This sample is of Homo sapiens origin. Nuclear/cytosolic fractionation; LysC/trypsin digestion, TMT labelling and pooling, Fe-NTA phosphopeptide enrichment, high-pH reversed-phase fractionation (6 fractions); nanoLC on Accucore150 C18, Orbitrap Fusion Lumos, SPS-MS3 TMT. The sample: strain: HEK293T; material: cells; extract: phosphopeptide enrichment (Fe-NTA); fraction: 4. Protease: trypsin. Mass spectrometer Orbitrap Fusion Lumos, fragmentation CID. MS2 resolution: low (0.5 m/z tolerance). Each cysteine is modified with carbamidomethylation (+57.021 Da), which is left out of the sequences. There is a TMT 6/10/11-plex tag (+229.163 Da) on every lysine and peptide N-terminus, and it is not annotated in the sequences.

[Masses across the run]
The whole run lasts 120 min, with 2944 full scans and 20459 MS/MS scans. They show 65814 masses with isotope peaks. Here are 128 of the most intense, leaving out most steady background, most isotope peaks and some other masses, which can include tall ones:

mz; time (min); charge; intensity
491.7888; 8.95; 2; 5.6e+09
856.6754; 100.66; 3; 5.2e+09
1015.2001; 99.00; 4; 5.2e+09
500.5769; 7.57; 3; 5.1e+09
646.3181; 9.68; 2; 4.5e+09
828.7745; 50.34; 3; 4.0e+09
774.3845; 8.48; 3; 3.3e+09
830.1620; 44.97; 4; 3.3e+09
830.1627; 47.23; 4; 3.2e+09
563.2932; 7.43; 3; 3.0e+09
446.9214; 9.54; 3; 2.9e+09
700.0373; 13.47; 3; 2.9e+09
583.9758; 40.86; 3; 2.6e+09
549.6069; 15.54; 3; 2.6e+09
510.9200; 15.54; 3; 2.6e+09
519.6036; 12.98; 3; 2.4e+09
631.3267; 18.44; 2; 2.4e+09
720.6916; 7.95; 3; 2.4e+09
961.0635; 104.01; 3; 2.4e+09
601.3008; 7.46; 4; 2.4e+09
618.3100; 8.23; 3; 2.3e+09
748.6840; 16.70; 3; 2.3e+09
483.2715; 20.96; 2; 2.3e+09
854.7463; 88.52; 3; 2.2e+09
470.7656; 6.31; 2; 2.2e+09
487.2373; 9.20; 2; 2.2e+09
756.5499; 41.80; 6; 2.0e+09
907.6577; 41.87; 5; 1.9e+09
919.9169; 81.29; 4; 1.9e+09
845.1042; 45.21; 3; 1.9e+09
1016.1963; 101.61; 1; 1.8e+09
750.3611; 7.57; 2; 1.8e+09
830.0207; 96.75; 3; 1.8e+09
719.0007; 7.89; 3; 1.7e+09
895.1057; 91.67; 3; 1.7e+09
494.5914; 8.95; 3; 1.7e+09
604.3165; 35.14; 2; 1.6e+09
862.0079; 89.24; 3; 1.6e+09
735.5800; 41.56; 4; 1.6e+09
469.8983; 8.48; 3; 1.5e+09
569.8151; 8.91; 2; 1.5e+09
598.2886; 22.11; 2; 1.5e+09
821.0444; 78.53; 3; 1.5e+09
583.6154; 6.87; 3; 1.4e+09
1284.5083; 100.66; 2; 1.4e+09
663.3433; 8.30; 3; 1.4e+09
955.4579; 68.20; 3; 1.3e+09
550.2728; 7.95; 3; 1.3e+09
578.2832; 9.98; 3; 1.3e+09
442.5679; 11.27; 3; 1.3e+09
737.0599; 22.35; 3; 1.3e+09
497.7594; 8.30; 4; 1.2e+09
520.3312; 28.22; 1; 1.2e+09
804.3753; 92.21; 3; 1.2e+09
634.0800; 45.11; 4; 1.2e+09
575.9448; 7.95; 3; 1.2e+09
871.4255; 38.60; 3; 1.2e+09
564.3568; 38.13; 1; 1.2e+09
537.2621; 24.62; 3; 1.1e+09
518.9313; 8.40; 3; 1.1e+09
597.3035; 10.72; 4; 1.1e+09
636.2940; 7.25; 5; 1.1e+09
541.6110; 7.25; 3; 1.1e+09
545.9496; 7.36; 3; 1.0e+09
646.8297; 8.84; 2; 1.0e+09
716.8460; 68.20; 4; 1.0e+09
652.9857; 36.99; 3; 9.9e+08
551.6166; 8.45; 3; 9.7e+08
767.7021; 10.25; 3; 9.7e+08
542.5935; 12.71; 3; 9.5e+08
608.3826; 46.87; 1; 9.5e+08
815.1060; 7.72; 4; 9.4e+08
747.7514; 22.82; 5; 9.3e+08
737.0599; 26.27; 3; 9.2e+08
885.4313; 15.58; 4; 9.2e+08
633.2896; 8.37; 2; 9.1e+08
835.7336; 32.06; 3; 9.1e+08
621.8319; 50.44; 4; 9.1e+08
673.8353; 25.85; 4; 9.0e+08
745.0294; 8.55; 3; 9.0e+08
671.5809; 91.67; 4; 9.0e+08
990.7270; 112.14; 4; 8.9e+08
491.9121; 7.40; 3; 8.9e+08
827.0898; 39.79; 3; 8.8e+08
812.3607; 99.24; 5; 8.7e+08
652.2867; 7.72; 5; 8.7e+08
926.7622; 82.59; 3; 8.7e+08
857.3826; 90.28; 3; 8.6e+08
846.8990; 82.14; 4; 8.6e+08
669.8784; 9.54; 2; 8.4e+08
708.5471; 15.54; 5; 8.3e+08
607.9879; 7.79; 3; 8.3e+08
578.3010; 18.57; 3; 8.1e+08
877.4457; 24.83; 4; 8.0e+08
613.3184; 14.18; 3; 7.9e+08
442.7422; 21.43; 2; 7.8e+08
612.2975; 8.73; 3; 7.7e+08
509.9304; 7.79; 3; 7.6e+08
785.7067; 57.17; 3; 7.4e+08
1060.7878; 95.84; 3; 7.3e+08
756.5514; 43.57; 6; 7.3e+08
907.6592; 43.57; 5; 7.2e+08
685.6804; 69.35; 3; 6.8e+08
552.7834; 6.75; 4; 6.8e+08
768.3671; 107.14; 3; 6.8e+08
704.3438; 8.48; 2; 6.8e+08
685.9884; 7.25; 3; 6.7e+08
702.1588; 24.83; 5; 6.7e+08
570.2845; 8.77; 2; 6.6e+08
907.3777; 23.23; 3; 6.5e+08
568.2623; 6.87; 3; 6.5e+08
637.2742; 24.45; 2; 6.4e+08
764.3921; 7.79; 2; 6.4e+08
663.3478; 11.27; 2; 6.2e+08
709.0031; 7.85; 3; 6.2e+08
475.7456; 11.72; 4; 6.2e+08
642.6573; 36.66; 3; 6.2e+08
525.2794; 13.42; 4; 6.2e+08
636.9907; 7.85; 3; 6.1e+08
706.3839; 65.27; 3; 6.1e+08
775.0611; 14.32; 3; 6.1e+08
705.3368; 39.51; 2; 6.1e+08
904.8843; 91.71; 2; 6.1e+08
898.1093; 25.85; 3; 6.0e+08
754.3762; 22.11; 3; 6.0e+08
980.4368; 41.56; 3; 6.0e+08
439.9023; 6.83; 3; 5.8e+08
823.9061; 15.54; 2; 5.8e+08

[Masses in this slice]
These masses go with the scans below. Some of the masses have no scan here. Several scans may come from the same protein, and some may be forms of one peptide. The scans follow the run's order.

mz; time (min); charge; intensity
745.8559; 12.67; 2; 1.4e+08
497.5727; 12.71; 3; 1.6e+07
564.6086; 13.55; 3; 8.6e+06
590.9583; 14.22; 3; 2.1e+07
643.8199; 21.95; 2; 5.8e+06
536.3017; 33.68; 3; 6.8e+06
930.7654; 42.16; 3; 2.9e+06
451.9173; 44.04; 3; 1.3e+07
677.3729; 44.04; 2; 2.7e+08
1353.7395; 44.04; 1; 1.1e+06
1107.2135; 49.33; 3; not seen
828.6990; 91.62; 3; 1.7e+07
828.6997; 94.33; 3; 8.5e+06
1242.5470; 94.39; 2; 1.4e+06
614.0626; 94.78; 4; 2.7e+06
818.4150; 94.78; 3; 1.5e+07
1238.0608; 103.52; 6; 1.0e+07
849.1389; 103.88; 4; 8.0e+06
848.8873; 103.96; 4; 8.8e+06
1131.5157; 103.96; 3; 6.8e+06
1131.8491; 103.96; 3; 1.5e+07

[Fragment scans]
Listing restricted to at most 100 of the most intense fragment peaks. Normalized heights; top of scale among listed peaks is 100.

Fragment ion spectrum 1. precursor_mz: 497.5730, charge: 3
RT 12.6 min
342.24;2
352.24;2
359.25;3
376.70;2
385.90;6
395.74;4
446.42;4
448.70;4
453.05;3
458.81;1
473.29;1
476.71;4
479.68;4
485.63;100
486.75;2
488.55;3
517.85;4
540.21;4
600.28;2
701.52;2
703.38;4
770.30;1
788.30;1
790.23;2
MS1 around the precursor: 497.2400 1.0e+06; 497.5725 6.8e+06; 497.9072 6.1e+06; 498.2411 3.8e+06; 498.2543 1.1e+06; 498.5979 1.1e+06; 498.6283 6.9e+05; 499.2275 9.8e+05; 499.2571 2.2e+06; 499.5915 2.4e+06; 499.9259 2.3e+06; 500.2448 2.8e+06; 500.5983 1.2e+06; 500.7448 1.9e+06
Identified fragments:
359.25  y3
540.21  y4
703.38  y5
352.24  y5++
790.23  y6
395.74  y6++
446.42  y7++
600.28  b4
701.52  b5
517.85  b8-H3PO4++
485.63  a3
Top hit: VSPSTSYT[+79.9663]PSR (95%)
Protein: Mini-chromosome maintenance complex-binding protein (MCMBP, Q9BTE3)

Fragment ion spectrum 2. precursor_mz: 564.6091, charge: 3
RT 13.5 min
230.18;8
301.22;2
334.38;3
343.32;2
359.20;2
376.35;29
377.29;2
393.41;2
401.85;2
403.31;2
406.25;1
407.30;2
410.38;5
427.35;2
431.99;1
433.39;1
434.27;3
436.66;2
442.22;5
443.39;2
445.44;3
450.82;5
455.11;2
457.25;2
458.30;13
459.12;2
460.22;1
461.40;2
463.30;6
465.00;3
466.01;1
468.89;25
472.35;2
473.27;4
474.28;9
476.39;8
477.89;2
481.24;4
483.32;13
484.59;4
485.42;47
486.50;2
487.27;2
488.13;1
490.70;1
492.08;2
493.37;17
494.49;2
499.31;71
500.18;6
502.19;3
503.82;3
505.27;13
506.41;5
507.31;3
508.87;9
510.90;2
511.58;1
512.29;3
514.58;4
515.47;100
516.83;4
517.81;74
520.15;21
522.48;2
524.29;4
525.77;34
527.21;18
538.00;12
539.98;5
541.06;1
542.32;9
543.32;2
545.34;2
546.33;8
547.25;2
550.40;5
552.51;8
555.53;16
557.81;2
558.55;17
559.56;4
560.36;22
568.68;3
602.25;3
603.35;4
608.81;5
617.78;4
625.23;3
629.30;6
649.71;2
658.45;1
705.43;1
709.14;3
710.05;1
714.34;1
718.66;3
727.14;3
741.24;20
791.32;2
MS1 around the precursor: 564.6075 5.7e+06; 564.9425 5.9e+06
Identified fragments:
376.35  y1
463.30  y2
560.36  y3
343.32  b1
458.30  b2
625.23  b3
483.32  b6++
542.32  y3-H2O
527.21  b3-H3PO4
434.27  b6-H3PO4++
474.28  b6-H2O++
517.81  b7-H3PO4++
485.42  y7-H3PO4++ or y6++
377.29  y1 M+1
459.12  b2 M+1
Top hit: LDS[+79.9663]PSRS[+79.9663]PSK (95%) or LDSPS[+79.9663]RS[+79.9663]PSK (5%)
Protein: Phospholipid transfer protein C2CD2L (C2CD2L, O14523)

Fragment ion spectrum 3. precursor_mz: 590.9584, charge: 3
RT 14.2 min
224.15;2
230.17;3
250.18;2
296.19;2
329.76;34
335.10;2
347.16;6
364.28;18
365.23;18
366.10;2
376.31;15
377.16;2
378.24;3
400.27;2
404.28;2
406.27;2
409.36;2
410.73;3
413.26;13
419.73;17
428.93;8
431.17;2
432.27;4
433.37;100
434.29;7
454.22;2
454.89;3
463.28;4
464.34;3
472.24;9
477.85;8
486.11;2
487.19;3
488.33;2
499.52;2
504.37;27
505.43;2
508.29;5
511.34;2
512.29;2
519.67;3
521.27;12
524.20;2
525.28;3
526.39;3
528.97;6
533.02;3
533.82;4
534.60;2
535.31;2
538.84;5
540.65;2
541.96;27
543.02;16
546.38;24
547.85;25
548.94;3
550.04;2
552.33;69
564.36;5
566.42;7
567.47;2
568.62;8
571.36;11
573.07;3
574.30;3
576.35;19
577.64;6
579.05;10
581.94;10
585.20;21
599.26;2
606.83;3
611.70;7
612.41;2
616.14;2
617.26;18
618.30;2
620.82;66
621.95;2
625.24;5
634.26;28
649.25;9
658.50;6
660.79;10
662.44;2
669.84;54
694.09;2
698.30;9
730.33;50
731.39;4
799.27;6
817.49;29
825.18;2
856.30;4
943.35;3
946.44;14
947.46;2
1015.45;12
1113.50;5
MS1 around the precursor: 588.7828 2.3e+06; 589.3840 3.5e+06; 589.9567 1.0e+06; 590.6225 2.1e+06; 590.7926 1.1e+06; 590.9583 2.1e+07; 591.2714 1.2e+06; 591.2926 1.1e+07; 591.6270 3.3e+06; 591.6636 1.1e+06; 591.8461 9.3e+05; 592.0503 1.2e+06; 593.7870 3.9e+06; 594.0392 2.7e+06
Identified fragments:
376.31  y1
433.37  y2
504.37  y3
658.50  y5
329.76  y5++
477.85  y7++
521.27  y8++
617.26  b4
730.33  b5
817.49  b6
409.36  b6++
946.44  b7
1113.50  b8
634.26  b10++
669.84  b11++
698.30  b12++
364.28  y6-H3PO4++
428.93  y7-H3PO4++
472.24  y8-H3PO4++
528.97  y9-H3PO4++
1015.45  b8-H3PO4
508.29  b8-H3PO4++
620.82  b11-H3PO4++
660.79  b11-H2O++
649.25  b12-H3PO4++
413.26  y6++ or b2-H2O
377.16  y1 M+1
434.29  y2 M+1
505.43  y3 M+1
618.30  b4 M+1
731.39  b5 M+1
947.46  b7 M+1
Top hit: SNGELSES[+79.9663]PGAGK (99%)
Protein: Nucleosome-remodeling factor subunit BPTF (BPTF, Q12830)

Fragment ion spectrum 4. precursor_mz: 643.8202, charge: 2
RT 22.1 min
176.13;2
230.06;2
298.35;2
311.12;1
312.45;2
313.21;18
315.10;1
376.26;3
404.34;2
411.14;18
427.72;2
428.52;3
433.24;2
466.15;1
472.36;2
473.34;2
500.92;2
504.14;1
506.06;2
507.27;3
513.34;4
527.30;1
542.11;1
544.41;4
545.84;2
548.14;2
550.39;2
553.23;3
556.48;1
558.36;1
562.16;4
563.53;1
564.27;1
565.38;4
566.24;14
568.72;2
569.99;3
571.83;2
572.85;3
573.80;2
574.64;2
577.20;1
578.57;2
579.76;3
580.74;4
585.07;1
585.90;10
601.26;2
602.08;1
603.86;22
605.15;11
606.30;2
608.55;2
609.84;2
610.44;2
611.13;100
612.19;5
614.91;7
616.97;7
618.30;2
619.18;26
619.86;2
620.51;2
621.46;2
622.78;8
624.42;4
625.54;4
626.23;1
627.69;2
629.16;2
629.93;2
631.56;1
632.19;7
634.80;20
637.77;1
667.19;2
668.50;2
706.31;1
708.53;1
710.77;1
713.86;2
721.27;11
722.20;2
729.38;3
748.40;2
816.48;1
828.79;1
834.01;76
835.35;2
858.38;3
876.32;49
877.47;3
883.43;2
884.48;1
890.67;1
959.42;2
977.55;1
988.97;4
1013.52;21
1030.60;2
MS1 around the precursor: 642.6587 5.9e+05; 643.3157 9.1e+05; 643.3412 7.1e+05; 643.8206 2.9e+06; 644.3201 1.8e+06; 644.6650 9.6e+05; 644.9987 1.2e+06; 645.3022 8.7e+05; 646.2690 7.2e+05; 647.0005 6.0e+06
Identified fragments: no ion series assigned
Top hit: no peptide assigned

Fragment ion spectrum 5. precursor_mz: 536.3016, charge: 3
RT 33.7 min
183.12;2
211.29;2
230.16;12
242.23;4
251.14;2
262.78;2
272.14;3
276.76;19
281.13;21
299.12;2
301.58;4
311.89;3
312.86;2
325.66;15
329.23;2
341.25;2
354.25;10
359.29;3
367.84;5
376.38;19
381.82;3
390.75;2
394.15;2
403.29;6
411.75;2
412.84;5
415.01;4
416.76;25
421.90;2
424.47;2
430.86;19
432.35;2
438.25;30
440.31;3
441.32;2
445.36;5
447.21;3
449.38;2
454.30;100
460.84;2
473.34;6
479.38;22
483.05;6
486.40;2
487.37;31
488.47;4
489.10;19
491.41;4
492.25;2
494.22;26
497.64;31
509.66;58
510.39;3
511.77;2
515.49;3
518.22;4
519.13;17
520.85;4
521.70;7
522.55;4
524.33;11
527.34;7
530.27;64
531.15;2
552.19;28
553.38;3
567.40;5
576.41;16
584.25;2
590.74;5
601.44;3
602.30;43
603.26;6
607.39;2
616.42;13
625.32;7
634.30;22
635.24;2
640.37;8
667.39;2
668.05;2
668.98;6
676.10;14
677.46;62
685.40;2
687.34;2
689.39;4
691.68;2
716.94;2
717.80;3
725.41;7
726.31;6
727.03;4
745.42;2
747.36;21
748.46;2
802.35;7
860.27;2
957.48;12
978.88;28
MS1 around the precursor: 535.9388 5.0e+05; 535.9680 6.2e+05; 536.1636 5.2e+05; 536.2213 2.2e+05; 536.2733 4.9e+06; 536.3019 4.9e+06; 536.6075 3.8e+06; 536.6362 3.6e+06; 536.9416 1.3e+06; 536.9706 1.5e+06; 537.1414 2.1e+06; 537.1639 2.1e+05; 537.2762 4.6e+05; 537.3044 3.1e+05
Identified fragments:
376.38  y1
634.30  y3
957.48  y6
479.38  y6++
487.37  b6++
276.76  b3-H3PO4++
381.82  b5-H3PO4++
438.25  b6-H3PO4++
567.40  b8-H3PO4++
325.66  b3++ or b4-H3PO4++
430.86  b5++ or y5++
552.19  b7++ or b3-H3PO4
616.42  b8++ or y3-H2O
747.36  b4 or y4
530.27  precursor-H2O+++
635.24  y3 M+1
Top hit: PRS[+79.9663]PILEEK (99%)
Protein: Nucleosome-remodeling factor subunit BPTF (BPTF, Q12830)

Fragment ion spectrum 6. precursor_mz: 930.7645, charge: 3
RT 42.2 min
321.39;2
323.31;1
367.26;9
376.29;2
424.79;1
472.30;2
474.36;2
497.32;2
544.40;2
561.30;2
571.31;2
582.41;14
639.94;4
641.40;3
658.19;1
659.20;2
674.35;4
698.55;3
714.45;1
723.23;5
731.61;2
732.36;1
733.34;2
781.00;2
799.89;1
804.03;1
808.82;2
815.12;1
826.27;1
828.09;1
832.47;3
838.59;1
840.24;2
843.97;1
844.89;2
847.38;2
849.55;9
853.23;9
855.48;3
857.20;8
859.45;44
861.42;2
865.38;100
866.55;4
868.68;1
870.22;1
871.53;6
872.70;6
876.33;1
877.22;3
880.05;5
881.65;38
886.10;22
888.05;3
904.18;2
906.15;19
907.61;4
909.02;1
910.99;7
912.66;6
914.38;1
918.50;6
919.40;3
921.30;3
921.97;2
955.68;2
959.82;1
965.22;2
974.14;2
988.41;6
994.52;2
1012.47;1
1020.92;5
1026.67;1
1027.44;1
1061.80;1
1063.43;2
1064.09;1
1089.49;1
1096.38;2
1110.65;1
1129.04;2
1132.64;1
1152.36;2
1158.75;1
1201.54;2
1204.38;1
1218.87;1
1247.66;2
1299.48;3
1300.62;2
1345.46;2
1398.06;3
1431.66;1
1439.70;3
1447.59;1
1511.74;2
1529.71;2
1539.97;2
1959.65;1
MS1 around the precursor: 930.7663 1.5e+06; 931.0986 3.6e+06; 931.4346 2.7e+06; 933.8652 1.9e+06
Identified fragments:
367.26  y2++
474.36  y4++
582.41  y6++
639.94  y7++
781.00  y9++
853.23  y11++
571.31  b3
832.47  b6
674.35  y8-H3PO4++
988.41  b8-H3PO4
1132.64  b10-H3PO4
1247.66  b11-H3PO4
1529.71  b13-H3PO4
808.82  b14-H3PO4++
Top hit: ELVSSSSS[+79.9663]GSDS[+79.9663]DSEVDKK (30%) or ELVSSSSSGS[+79.9663]DS[+79.9663]DSEVDKK (25%) or ELVSSSS[+79.9663]SGSDS[+79.9663]DSEVDKK (20%) or ELVSSS[+79.9663]SSGSDS[+79.9663]DSEVDKK (10%)
Protein: Activated RNA polymerase II transcriptional coactivator p15 (SUB1, P53999), if the peptide is right

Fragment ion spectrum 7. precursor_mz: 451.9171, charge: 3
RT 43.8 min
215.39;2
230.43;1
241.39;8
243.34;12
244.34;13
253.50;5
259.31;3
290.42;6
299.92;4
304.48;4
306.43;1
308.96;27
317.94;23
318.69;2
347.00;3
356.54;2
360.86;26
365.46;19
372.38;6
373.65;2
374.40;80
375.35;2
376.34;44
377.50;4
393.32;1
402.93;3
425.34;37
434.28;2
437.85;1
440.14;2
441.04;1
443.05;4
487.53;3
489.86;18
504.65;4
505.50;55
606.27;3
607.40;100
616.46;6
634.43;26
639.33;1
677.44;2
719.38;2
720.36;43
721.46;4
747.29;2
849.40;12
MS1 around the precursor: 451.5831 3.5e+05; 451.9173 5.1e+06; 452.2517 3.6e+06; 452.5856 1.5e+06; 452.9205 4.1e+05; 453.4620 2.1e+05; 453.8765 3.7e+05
Relative to scan 5, the neutral mass is about 253.15 Da lighter. Recurring here: that scan's y1 and y3. Moved by the same mass, divided by the ion's charge: that scan's b6++ to 360.86 (b4++ here).
Identified fragments:
376.34  y1
505.50  y2
634.43  y3
317.94  y3++
374.40  y4++
607.40  b3
720.36  b4
360.86  b4++
849.40  b5
425.34  b5++
489.86  b6++
616.46  y3-H2O
365.46  y4-H2O++
377.50  y1 M+1
721.46  b4 M+1
Top hit: S[+79.9663]PILEEK (90%)
Protein: Nucleosome-remodeling factor subunit BPTF (BPTF, Q12830)

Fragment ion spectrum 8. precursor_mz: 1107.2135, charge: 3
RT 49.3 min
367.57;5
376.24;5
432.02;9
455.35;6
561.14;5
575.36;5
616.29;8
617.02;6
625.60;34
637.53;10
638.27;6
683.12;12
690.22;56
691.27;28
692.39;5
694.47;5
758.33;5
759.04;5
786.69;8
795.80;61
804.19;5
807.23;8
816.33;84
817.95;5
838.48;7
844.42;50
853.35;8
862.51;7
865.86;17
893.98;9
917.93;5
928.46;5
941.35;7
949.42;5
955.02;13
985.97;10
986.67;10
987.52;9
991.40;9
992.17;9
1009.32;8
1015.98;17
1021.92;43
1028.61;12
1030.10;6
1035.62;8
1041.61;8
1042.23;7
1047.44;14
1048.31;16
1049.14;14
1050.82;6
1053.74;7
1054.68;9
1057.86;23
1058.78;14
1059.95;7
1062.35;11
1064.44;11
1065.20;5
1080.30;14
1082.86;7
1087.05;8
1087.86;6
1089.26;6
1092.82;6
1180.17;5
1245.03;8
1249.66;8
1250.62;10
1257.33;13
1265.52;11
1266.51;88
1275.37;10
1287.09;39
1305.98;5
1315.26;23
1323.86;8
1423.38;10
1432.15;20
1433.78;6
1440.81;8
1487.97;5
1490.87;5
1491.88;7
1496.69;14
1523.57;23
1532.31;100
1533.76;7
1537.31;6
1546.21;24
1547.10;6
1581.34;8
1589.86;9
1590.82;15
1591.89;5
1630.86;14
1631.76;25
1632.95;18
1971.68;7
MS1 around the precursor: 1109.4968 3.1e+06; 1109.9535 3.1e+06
Identified fragments: no ion series assigned
Top hit: none found

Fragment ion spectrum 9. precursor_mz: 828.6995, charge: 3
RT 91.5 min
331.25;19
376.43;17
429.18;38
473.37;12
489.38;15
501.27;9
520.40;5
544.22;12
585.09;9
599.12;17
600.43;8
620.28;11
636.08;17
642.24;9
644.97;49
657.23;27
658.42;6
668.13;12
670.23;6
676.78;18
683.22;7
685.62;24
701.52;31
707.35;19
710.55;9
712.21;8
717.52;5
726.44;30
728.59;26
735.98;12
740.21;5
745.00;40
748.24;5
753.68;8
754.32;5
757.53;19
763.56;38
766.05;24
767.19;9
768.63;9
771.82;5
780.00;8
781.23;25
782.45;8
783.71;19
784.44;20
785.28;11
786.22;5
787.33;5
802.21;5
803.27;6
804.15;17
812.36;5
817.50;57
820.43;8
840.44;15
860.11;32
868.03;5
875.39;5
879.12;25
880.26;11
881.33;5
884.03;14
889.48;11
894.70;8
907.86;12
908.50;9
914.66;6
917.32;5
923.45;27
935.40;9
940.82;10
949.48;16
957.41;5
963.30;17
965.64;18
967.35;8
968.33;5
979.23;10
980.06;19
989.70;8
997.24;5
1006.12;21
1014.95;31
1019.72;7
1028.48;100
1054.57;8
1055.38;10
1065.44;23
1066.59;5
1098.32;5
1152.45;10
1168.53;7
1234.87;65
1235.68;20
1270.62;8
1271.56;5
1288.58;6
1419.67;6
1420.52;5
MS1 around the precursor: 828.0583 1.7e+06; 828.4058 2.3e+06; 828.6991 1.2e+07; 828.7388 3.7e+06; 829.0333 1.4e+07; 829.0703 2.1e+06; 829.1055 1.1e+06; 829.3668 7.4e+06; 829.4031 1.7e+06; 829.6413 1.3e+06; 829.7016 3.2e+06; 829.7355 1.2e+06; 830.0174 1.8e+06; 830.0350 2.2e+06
Identified fragments:
429.18  y3
599.12  y5
766.05  y6
1065.44  y9
544.22  b3
657.23  b4
957.41  b8
1288.58  b11
644.97  b11++
1419.67  b12
710.55  b12++
753.68  b13++
803.27  b14++
860.11  b15++
1028.48  b18++
501.27  y5-H3PO4
668.13  y6-H3PO4
748.24  y6-H2O
781.23  y7-H3PO4
967.35  y9-H3PO4
1098.32  y10-H3PO4
600.43  y11-H3PO4++
1054.57  b9-H2O
1055.38  b9-NH3
1270.62  b11-H2O
701.52  b12-H2O++
745.00  b13-H2O++
879.12  y7 or y16++
658.42  b4 M+1
767.19  y6 M+1
968.33  y9-H3PO4 M+1
1066.59  y9 M+1
1420.52  b12 M+1
Top hit: NSLLAGGDDDTMSVIS[+79.9663]GISS[+79.9663]R (55%) or NSLLAGGDDDTMSVIS[+79.9663]GIS[+79.9663]SR (40%)
Protein: Cohesin subunit SA-2 (STAG2, Q8N3U4)

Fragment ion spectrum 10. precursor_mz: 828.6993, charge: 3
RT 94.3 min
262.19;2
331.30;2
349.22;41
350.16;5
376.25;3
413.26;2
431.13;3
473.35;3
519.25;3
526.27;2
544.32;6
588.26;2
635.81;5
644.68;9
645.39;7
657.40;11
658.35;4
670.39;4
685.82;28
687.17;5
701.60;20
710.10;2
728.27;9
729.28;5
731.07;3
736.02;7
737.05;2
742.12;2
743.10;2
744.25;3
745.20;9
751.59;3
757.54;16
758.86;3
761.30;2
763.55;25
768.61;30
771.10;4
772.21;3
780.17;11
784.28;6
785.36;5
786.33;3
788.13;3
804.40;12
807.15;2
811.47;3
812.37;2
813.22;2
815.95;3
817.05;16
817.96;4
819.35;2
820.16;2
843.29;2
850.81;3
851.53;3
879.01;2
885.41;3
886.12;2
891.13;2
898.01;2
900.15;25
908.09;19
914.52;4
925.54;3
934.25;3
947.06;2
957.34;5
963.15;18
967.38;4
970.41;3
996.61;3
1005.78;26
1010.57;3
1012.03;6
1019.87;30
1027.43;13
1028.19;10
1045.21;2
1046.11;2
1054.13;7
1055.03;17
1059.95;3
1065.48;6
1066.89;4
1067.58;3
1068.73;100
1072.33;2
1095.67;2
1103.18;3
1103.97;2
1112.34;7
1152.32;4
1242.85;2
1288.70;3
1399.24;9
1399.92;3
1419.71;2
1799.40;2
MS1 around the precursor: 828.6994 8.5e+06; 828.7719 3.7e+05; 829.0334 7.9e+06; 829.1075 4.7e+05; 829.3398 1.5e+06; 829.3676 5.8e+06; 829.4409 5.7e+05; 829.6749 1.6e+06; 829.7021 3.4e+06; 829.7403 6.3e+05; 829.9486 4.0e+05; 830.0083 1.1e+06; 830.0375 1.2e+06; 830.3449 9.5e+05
Identified fragments:
262.19  y2
349.22  y3
519.25  y5
1065.48  y9
914.52  y17++
1027.43  y19++
431.13  b2
544.32  b3
657.40  b4
728.27  b5
957.34  b8
1072.33  b9
1288.70  b11
644.68  b11++
1419.71  b12
843.29  b14++
900.15  b15++
1012.03  b17++
1068.73  b18++
588.26  y6-H3PO4
967.38  y9-H3PO4
526.27  b3-H2O
745.20  b13-H3PO4++
963.15  b17-H3PO4++
1019.87  b18-H3PO4++
757.54  a6
350.16  y3 M+1
658.35  b4 M+1
729.28  b5 M+1
Top hit: NSLLAGGDDDTMS[+79.9663]VIS[+79.9663]GISSR (95%)
Protein: Cohesin subunit SA-2 (STAG2, Q8N3U4)

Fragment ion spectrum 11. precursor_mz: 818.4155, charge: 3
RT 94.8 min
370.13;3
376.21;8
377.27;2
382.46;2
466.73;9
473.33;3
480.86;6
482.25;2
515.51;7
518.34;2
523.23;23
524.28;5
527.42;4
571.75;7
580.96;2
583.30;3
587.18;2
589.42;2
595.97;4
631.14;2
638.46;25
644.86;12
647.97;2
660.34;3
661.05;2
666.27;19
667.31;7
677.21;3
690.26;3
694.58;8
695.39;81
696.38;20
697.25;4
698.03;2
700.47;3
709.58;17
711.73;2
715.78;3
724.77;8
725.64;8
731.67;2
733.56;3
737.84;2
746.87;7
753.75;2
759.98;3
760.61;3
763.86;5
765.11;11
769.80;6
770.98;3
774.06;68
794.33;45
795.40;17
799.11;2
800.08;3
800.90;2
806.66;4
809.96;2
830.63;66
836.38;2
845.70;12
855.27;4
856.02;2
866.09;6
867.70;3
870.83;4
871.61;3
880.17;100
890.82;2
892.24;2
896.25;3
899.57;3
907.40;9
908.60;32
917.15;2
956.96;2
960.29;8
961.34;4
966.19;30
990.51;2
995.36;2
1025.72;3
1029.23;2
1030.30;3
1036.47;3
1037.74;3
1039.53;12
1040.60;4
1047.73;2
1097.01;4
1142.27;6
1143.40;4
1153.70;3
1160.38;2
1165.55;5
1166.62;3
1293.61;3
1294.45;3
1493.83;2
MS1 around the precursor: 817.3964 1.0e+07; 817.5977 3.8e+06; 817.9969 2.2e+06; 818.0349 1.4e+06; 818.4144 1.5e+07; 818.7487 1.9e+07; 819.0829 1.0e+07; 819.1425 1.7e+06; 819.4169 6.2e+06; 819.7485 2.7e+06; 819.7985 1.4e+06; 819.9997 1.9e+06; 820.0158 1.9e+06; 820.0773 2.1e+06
Identified fragments:
376.21  y1
523.23  y2
695.39  y4
794.33  y5
907.40  y6
1036.47  y7
1165.55  y8
1293.61  y9
1493.83  y11
845.70  y13++
960.29  b6
1160.38  b8
644.86  b9++
709.58  b10++
774.06  b11++
830.63  b12++
880.17  b13++
908.60  b14++
966.19  b15++
1039.53  b16++
666.27  b4-H3PO4
660.34  b10-H3PO4++
724.77  b11-H3PO4++
990.51  b16-H3PO4++
638.46  y9-H2O++ or y3
765.11  b11-H2O++ or b11-NH3++
377.27  y1 M+1
667.31  b4-H3PO4 M+1
696.38  y4 M+1
795.40  y5 M+1
961.34  b6 M+1
1166.62  y8 M+1
Top hit: ESHT[+79.9663]PVSIQEEIVGDFK (70%) or ES[+79.9663]HTPVSIQEEIVGDFK (30%)
Protein: Nucleosome-remodeling factor subunit BPTF (BPTF, Q12830)

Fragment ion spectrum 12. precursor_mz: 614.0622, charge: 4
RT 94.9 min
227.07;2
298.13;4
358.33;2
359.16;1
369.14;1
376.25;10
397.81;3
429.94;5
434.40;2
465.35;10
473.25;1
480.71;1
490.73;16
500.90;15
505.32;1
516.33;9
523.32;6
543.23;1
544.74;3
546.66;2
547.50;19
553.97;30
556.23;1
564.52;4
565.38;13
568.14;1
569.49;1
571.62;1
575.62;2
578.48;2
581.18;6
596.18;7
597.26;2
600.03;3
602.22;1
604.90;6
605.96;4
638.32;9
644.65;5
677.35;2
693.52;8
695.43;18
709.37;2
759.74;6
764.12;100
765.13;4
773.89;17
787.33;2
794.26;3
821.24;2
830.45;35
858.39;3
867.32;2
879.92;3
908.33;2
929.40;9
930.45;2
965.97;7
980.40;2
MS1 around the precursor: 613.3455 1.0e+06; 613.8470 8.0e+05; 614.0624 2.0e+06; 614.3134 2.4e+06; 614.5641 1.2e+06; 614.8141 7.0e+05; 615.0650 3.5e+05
Identified fragments:
376.25  y1
523.32  y2
638.32  y3
695.43  y4
397.81  y5++
764.12  b4
709.37  b10++
773.89  b11++
830.45  b12++
879.92  b13++
965.97  b15++
677.35  y4-H2O
765.13  b4 M+1
Top hit: ESHT[+79.9663]PVSIQEEIVGDFK (50%) or ESHTPVS[+79.9663]IQEEIVGDFK (30%) or ES[+79.9663]HTPVSIQEEIVGDFK (15%)
Protein: Nucleosome-remodeling factor subunit BPTF (BPTF, Q12830)

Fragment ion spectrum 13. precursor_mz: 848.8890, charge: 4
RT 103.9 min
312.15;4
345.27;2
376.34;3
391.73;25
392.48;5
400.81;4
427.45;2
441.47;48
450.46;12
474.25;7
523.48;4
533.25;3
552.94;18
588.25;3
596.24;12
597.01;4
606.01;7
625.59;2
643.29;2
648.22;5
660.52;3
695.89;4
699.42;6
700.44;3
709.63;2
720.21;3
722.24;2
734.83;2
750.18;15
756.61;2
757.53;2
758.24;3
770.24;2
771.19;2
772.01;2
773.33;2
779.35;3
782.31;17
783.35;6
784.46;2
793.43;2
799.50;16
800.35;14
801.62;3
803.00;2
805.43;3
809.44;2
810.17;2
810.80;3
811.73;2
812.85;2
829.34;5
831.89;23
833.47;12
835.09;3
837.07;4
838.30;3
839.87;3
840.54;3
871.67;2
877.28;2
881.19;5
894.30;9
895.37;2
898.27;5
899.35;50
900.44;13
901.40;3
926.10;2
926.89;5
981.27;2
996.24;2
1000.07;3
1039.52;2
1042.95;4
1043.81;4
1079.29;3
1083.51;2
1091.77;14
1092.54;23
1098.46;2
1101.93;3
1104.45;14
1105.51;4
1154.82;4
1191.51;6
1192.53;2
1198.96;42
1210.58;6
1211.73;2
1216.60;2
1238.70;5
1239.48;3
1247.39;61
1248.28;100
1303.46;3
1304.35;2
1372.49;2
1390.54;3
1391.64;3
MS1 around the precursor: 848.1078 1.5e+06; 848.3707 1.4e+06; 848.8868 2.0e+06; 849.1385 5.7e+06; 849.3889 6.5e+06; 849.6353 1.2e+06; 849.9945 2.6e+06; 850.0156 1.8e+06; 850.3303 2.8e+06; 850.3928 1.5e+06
Identified fragments:
533.25  y4
648.22  y5
779.35  y6
894.30  y7
1104.45  y9
552.94  y9++
1191.51  y10
596.24  y10++
750.18  y13++
833.47  y14++
1000.07  y17++
1091.77  y19++
1198.96  y21++
1247.39  y22++
474.25  b2
699.42  b4
899.35  b6
450.46  b6++
1210.58  b9
1042.95  y19-H3PO4++
1248.28  y23-H3PO4++
782.31  b5-H2O
700.44  b4 M+1
895.37  y7 M+1
900.44  b6 M+1
1105.51  y9 M+1
1211.73  b9 M+1
Top hit: DEPQTVPDVPSFGES[+79.9663]PPLSPIDMDTQER (90%) or DEPQTVPDVPS[+79.9663]FGESPPLSPIDMDTQER (5%)
Protein: Transcription factor JunD (JUND, P17535)

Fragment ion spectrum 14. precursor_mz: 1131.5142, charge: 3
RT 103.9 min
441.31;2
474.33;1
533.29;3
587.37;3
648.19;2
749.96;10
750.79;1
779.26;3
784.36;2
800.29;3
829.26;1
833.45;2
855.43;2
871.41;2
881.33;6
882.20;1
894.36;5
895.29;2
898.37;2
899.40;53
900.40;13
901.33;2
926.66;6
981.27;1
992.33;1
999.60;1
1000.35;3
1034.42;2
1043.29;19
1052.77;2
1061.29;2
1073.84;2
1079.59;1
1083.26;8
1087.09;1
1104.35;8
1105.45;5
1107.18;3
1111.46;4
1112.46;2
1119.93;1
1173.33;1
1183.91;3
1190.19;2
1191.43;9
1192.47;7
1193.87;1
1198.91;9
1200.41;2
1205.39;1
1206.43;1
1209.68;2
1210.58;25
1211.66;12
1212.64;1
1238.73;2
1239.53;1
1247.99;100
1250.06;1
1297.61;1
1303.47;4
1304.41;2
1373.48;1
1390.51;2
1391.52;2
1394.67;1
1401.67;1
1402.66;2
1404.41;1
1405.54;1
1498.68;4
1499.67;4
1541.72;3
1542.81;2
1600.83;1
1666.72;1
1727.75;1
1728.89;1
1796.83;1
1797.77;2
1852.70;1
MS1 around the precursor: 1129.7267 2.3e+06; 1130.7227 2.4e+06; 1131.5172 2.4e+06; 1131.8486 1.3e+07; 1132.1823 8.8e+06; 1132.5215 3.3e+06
The same neutral mass as scan 13, in a different charge state and at about the same time. Shared peaks include that scan's y4, y6, y7, y9, y10, y13++, y17++ and y21++.
Identified fragments:
533.29  y4
779.26  y6
894.36  y7
1104.35  y9
1191.43  y10
1498.68  y13
749.96  y13++
926.66  y16++
1000.35  y17++
1043.29  y18++
1198.91  y21++
800.29  b5
899.40  b6
1111.46  b8
1210.58  b9
1541.72  b12
1727.75  b14
784.36  y14-H3PO4++
881.33  b6-H2O
1796.83  b15-H3PO4
871.41  a6
1247.99  y22++ or y23-H3PO4++
882.20  b6-H2O M+1
895.29  y7 M+1
900.40  b6 M+1
1105.45  y9 M+1
1112.46  b8 M+1
1211.66  b9 M+1
1499.67  y13 M+1
1542.81  b12 M+1
Top hit: DEPQTVPDVPSFGES[+79.9663]PPLSPIDMDTQER (99%)
Protein: Transcription factor JunD (JUND, P17535)

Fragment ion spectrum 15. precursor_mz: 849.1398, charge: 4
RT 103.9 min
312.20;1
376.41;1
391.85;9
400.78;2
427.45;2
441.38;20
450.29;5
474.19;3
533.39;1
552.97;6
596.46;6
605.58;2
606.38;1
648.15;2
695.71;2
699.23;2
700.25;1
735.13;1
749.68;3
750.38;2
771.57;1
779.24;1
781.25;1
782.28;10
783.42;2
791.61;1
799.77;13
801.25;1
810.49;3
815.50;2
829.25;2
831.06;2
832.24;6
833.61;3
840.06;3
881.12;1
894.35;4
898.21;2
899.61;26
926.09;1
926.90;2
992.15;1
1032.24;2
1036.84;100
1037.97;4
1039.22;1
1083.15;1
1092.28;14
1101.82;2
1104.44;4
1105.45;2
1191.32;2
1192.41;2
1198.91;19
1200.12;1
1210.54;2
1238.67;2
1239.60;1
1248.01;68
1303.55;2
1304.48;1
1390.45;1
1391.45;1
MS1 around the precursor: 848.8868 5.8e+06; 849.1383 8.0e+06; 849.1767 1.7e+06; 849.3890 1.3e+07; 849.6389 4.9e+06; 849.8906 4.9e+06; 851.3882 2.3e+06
Identified fragments:
648.15  y5
894.35  y7
1104.44  y9
552.97  y9++
596.46  y10++
833.61  y14++
898.21  y15++
1092.28  y19++
1248.01  y22++
474.19  b2
400.78  b5++
899.61  b6
450.29  b6++
1238.67  y22-H2O++
782.28  b5-H2O
441.38  b6-H2O++
1198.91  y21++ or y22-H3PO4++
1105.45  y9 M+1
Top hit: DEPQTVPDVPSFGES[+79.9663]PPLSPIDMDTQER via the M+1 peak (95%)
Protein: Transcription factor JunD (JUND, P17535)

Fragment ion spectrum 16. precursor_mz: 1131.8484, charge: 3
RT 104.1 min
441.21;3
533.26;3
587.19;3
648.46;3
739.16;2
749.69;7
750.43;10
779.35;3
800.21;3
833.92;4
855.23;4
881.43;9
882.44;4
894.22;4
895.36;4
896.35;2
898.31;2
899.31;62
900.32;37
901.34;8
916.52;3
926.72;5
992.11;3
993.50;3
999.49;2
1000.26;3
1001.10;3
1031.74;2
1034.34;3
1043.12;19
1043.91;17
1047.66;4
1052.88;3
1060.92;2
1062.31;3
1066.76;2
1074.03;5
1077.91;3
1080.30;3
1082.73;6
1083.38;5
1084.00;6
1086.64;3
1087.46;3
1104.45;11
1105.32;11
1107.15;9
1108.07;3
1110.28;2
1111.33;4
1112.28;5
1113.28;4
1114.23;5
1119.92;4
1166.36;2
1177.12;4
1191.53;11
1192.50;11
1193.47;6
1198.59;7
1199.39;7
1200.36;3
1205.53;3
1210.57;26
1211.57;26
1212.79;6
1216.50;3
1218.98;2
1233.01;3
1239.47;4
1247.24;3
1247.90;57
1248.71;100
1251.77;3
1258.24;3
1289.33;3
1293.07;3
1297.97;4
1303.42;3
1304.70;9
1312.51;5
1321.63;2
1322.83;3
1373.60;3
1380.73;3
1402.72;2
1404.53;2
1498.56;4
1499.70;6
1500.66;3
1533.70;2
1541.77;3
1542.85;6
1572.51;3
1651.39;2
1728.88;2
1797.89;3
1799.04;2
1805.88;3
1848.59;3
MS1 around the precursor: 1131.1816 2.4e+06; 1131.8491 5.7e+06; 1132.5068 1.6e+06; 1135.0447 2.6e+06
Identified fragments:
533.26  y4
779.35  y6
1104.45  y9
1191.53  y10
1304.70  y11
1247.90  y22++
1210.57  b9
1541.77  b12
1087.46  y9-NH3
1043.12  y19-H3PO4++
1198.59  y22-H3PO4++
881.43  b6-H2O
899.31  b6 or b15-H3PO4++
Top hit: DEPQTVPDVPSFGES[+79.9663]PPLSPIDMDTQER via the M+1 peak (85%) or DEPQ[+0.9840]TVPDVPSFGES[+79.9663]PPLSPIDMDTQER (5%)
Protein: Transcription factor JunD (JUND, P17535)

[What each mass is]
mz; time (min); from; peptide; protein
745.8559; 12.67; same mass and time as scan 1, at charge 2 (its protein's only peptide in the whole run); VSPSTSYT[+79.9663]PSR; MCMBP (rests on one peptide)
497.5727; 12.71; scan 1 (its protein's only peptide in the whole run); VSPSTSYT[+79.9663]PSR; MCMBP (rests on one peptide)
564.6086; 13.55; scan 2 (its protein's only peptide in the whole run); LDS[+79.9663]PSRS[+79.9663]PSK (site uncertain); C2CD2L (rests on one peptide)
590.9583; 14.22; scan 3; SNGELSES[+79.9663]PGAGK; BPTF
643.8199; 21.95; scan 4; no label; -
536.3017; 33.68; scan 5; PRS[+79.9663]PILEEK; BPTF
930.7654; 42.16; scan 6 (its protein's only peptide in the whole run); ELVSSSSS[+79.9663]GSDS[+79.9663]DSEVDKK (only a guess); SUB1, if the peptide is right (rests on one peptide)
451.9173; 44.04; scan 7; S[+79.9663]PILEEK; BPTF
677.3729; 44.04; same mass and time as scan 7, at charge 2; S[+79.9663]PILEEK; BPTF
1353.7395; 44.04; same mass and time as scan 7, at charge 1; S[+79.9663]PILEEK; BPTF
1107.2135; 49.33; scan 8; no label; -
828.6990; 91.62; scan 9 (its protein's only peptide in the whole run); NSLLAGGDDDTMSVIS[+79.9663]GISS[+79.9663]R (site uncertain); STAG2 (rests on one peptide)
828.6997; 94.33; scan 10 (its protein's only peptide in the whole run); NSLLAGGDDDTMS[+79.9663]VIS[+79.9663]GISSR; STAG2 (rests on one peptide)
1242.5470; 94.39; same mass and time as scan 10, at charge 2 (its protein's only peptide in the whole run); NSLLAGGDDDTMS[+79.9663]VIS[+79.9663]GISSR; STAG2 (rests on one peptide)
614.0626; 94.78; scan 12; ESHT[+79.9663]PVSIQEEIVGDFK (site uncertain); BPTF
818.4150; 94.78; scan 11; ESHT[+79.9663]PVSIQEEIVGDFK (site uncertain); BPTF
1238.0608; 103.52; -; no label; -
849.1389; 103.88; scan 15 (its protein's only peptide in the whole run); DEPQTVPDVPSFGES[+79.9663]PPLSPIDMDTQER via the M+1 peak; JUND (rests on one peptide)
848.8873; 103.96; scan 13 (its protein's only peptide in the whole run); DEPQTVPDVPSFGES[+79.9663]PPLSPIDMDTQER (site uncertain); JUND (rests on one peptide)
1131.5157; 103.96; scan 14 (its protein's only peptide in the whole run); DEPQTVPDVPSFGES[+79.9663]PPLSPIDMDTQER; JUND (rests on one peptide)
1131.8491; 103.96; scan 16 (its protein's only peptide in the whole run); DEPQTVPDVPSFGES[+79.9663]PPLSPIDMDTQER via the M+1 peak; JUND (rests on one peptide)

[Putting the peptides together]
- Scans 3, 5, 7, 11 and 12: 4 peptides of Nucleosome-remodeling factor subunit BPTF (BPTF, Q12830). These scans cover residues 214-222, 736-752 and 756-768 of its 3046 residues.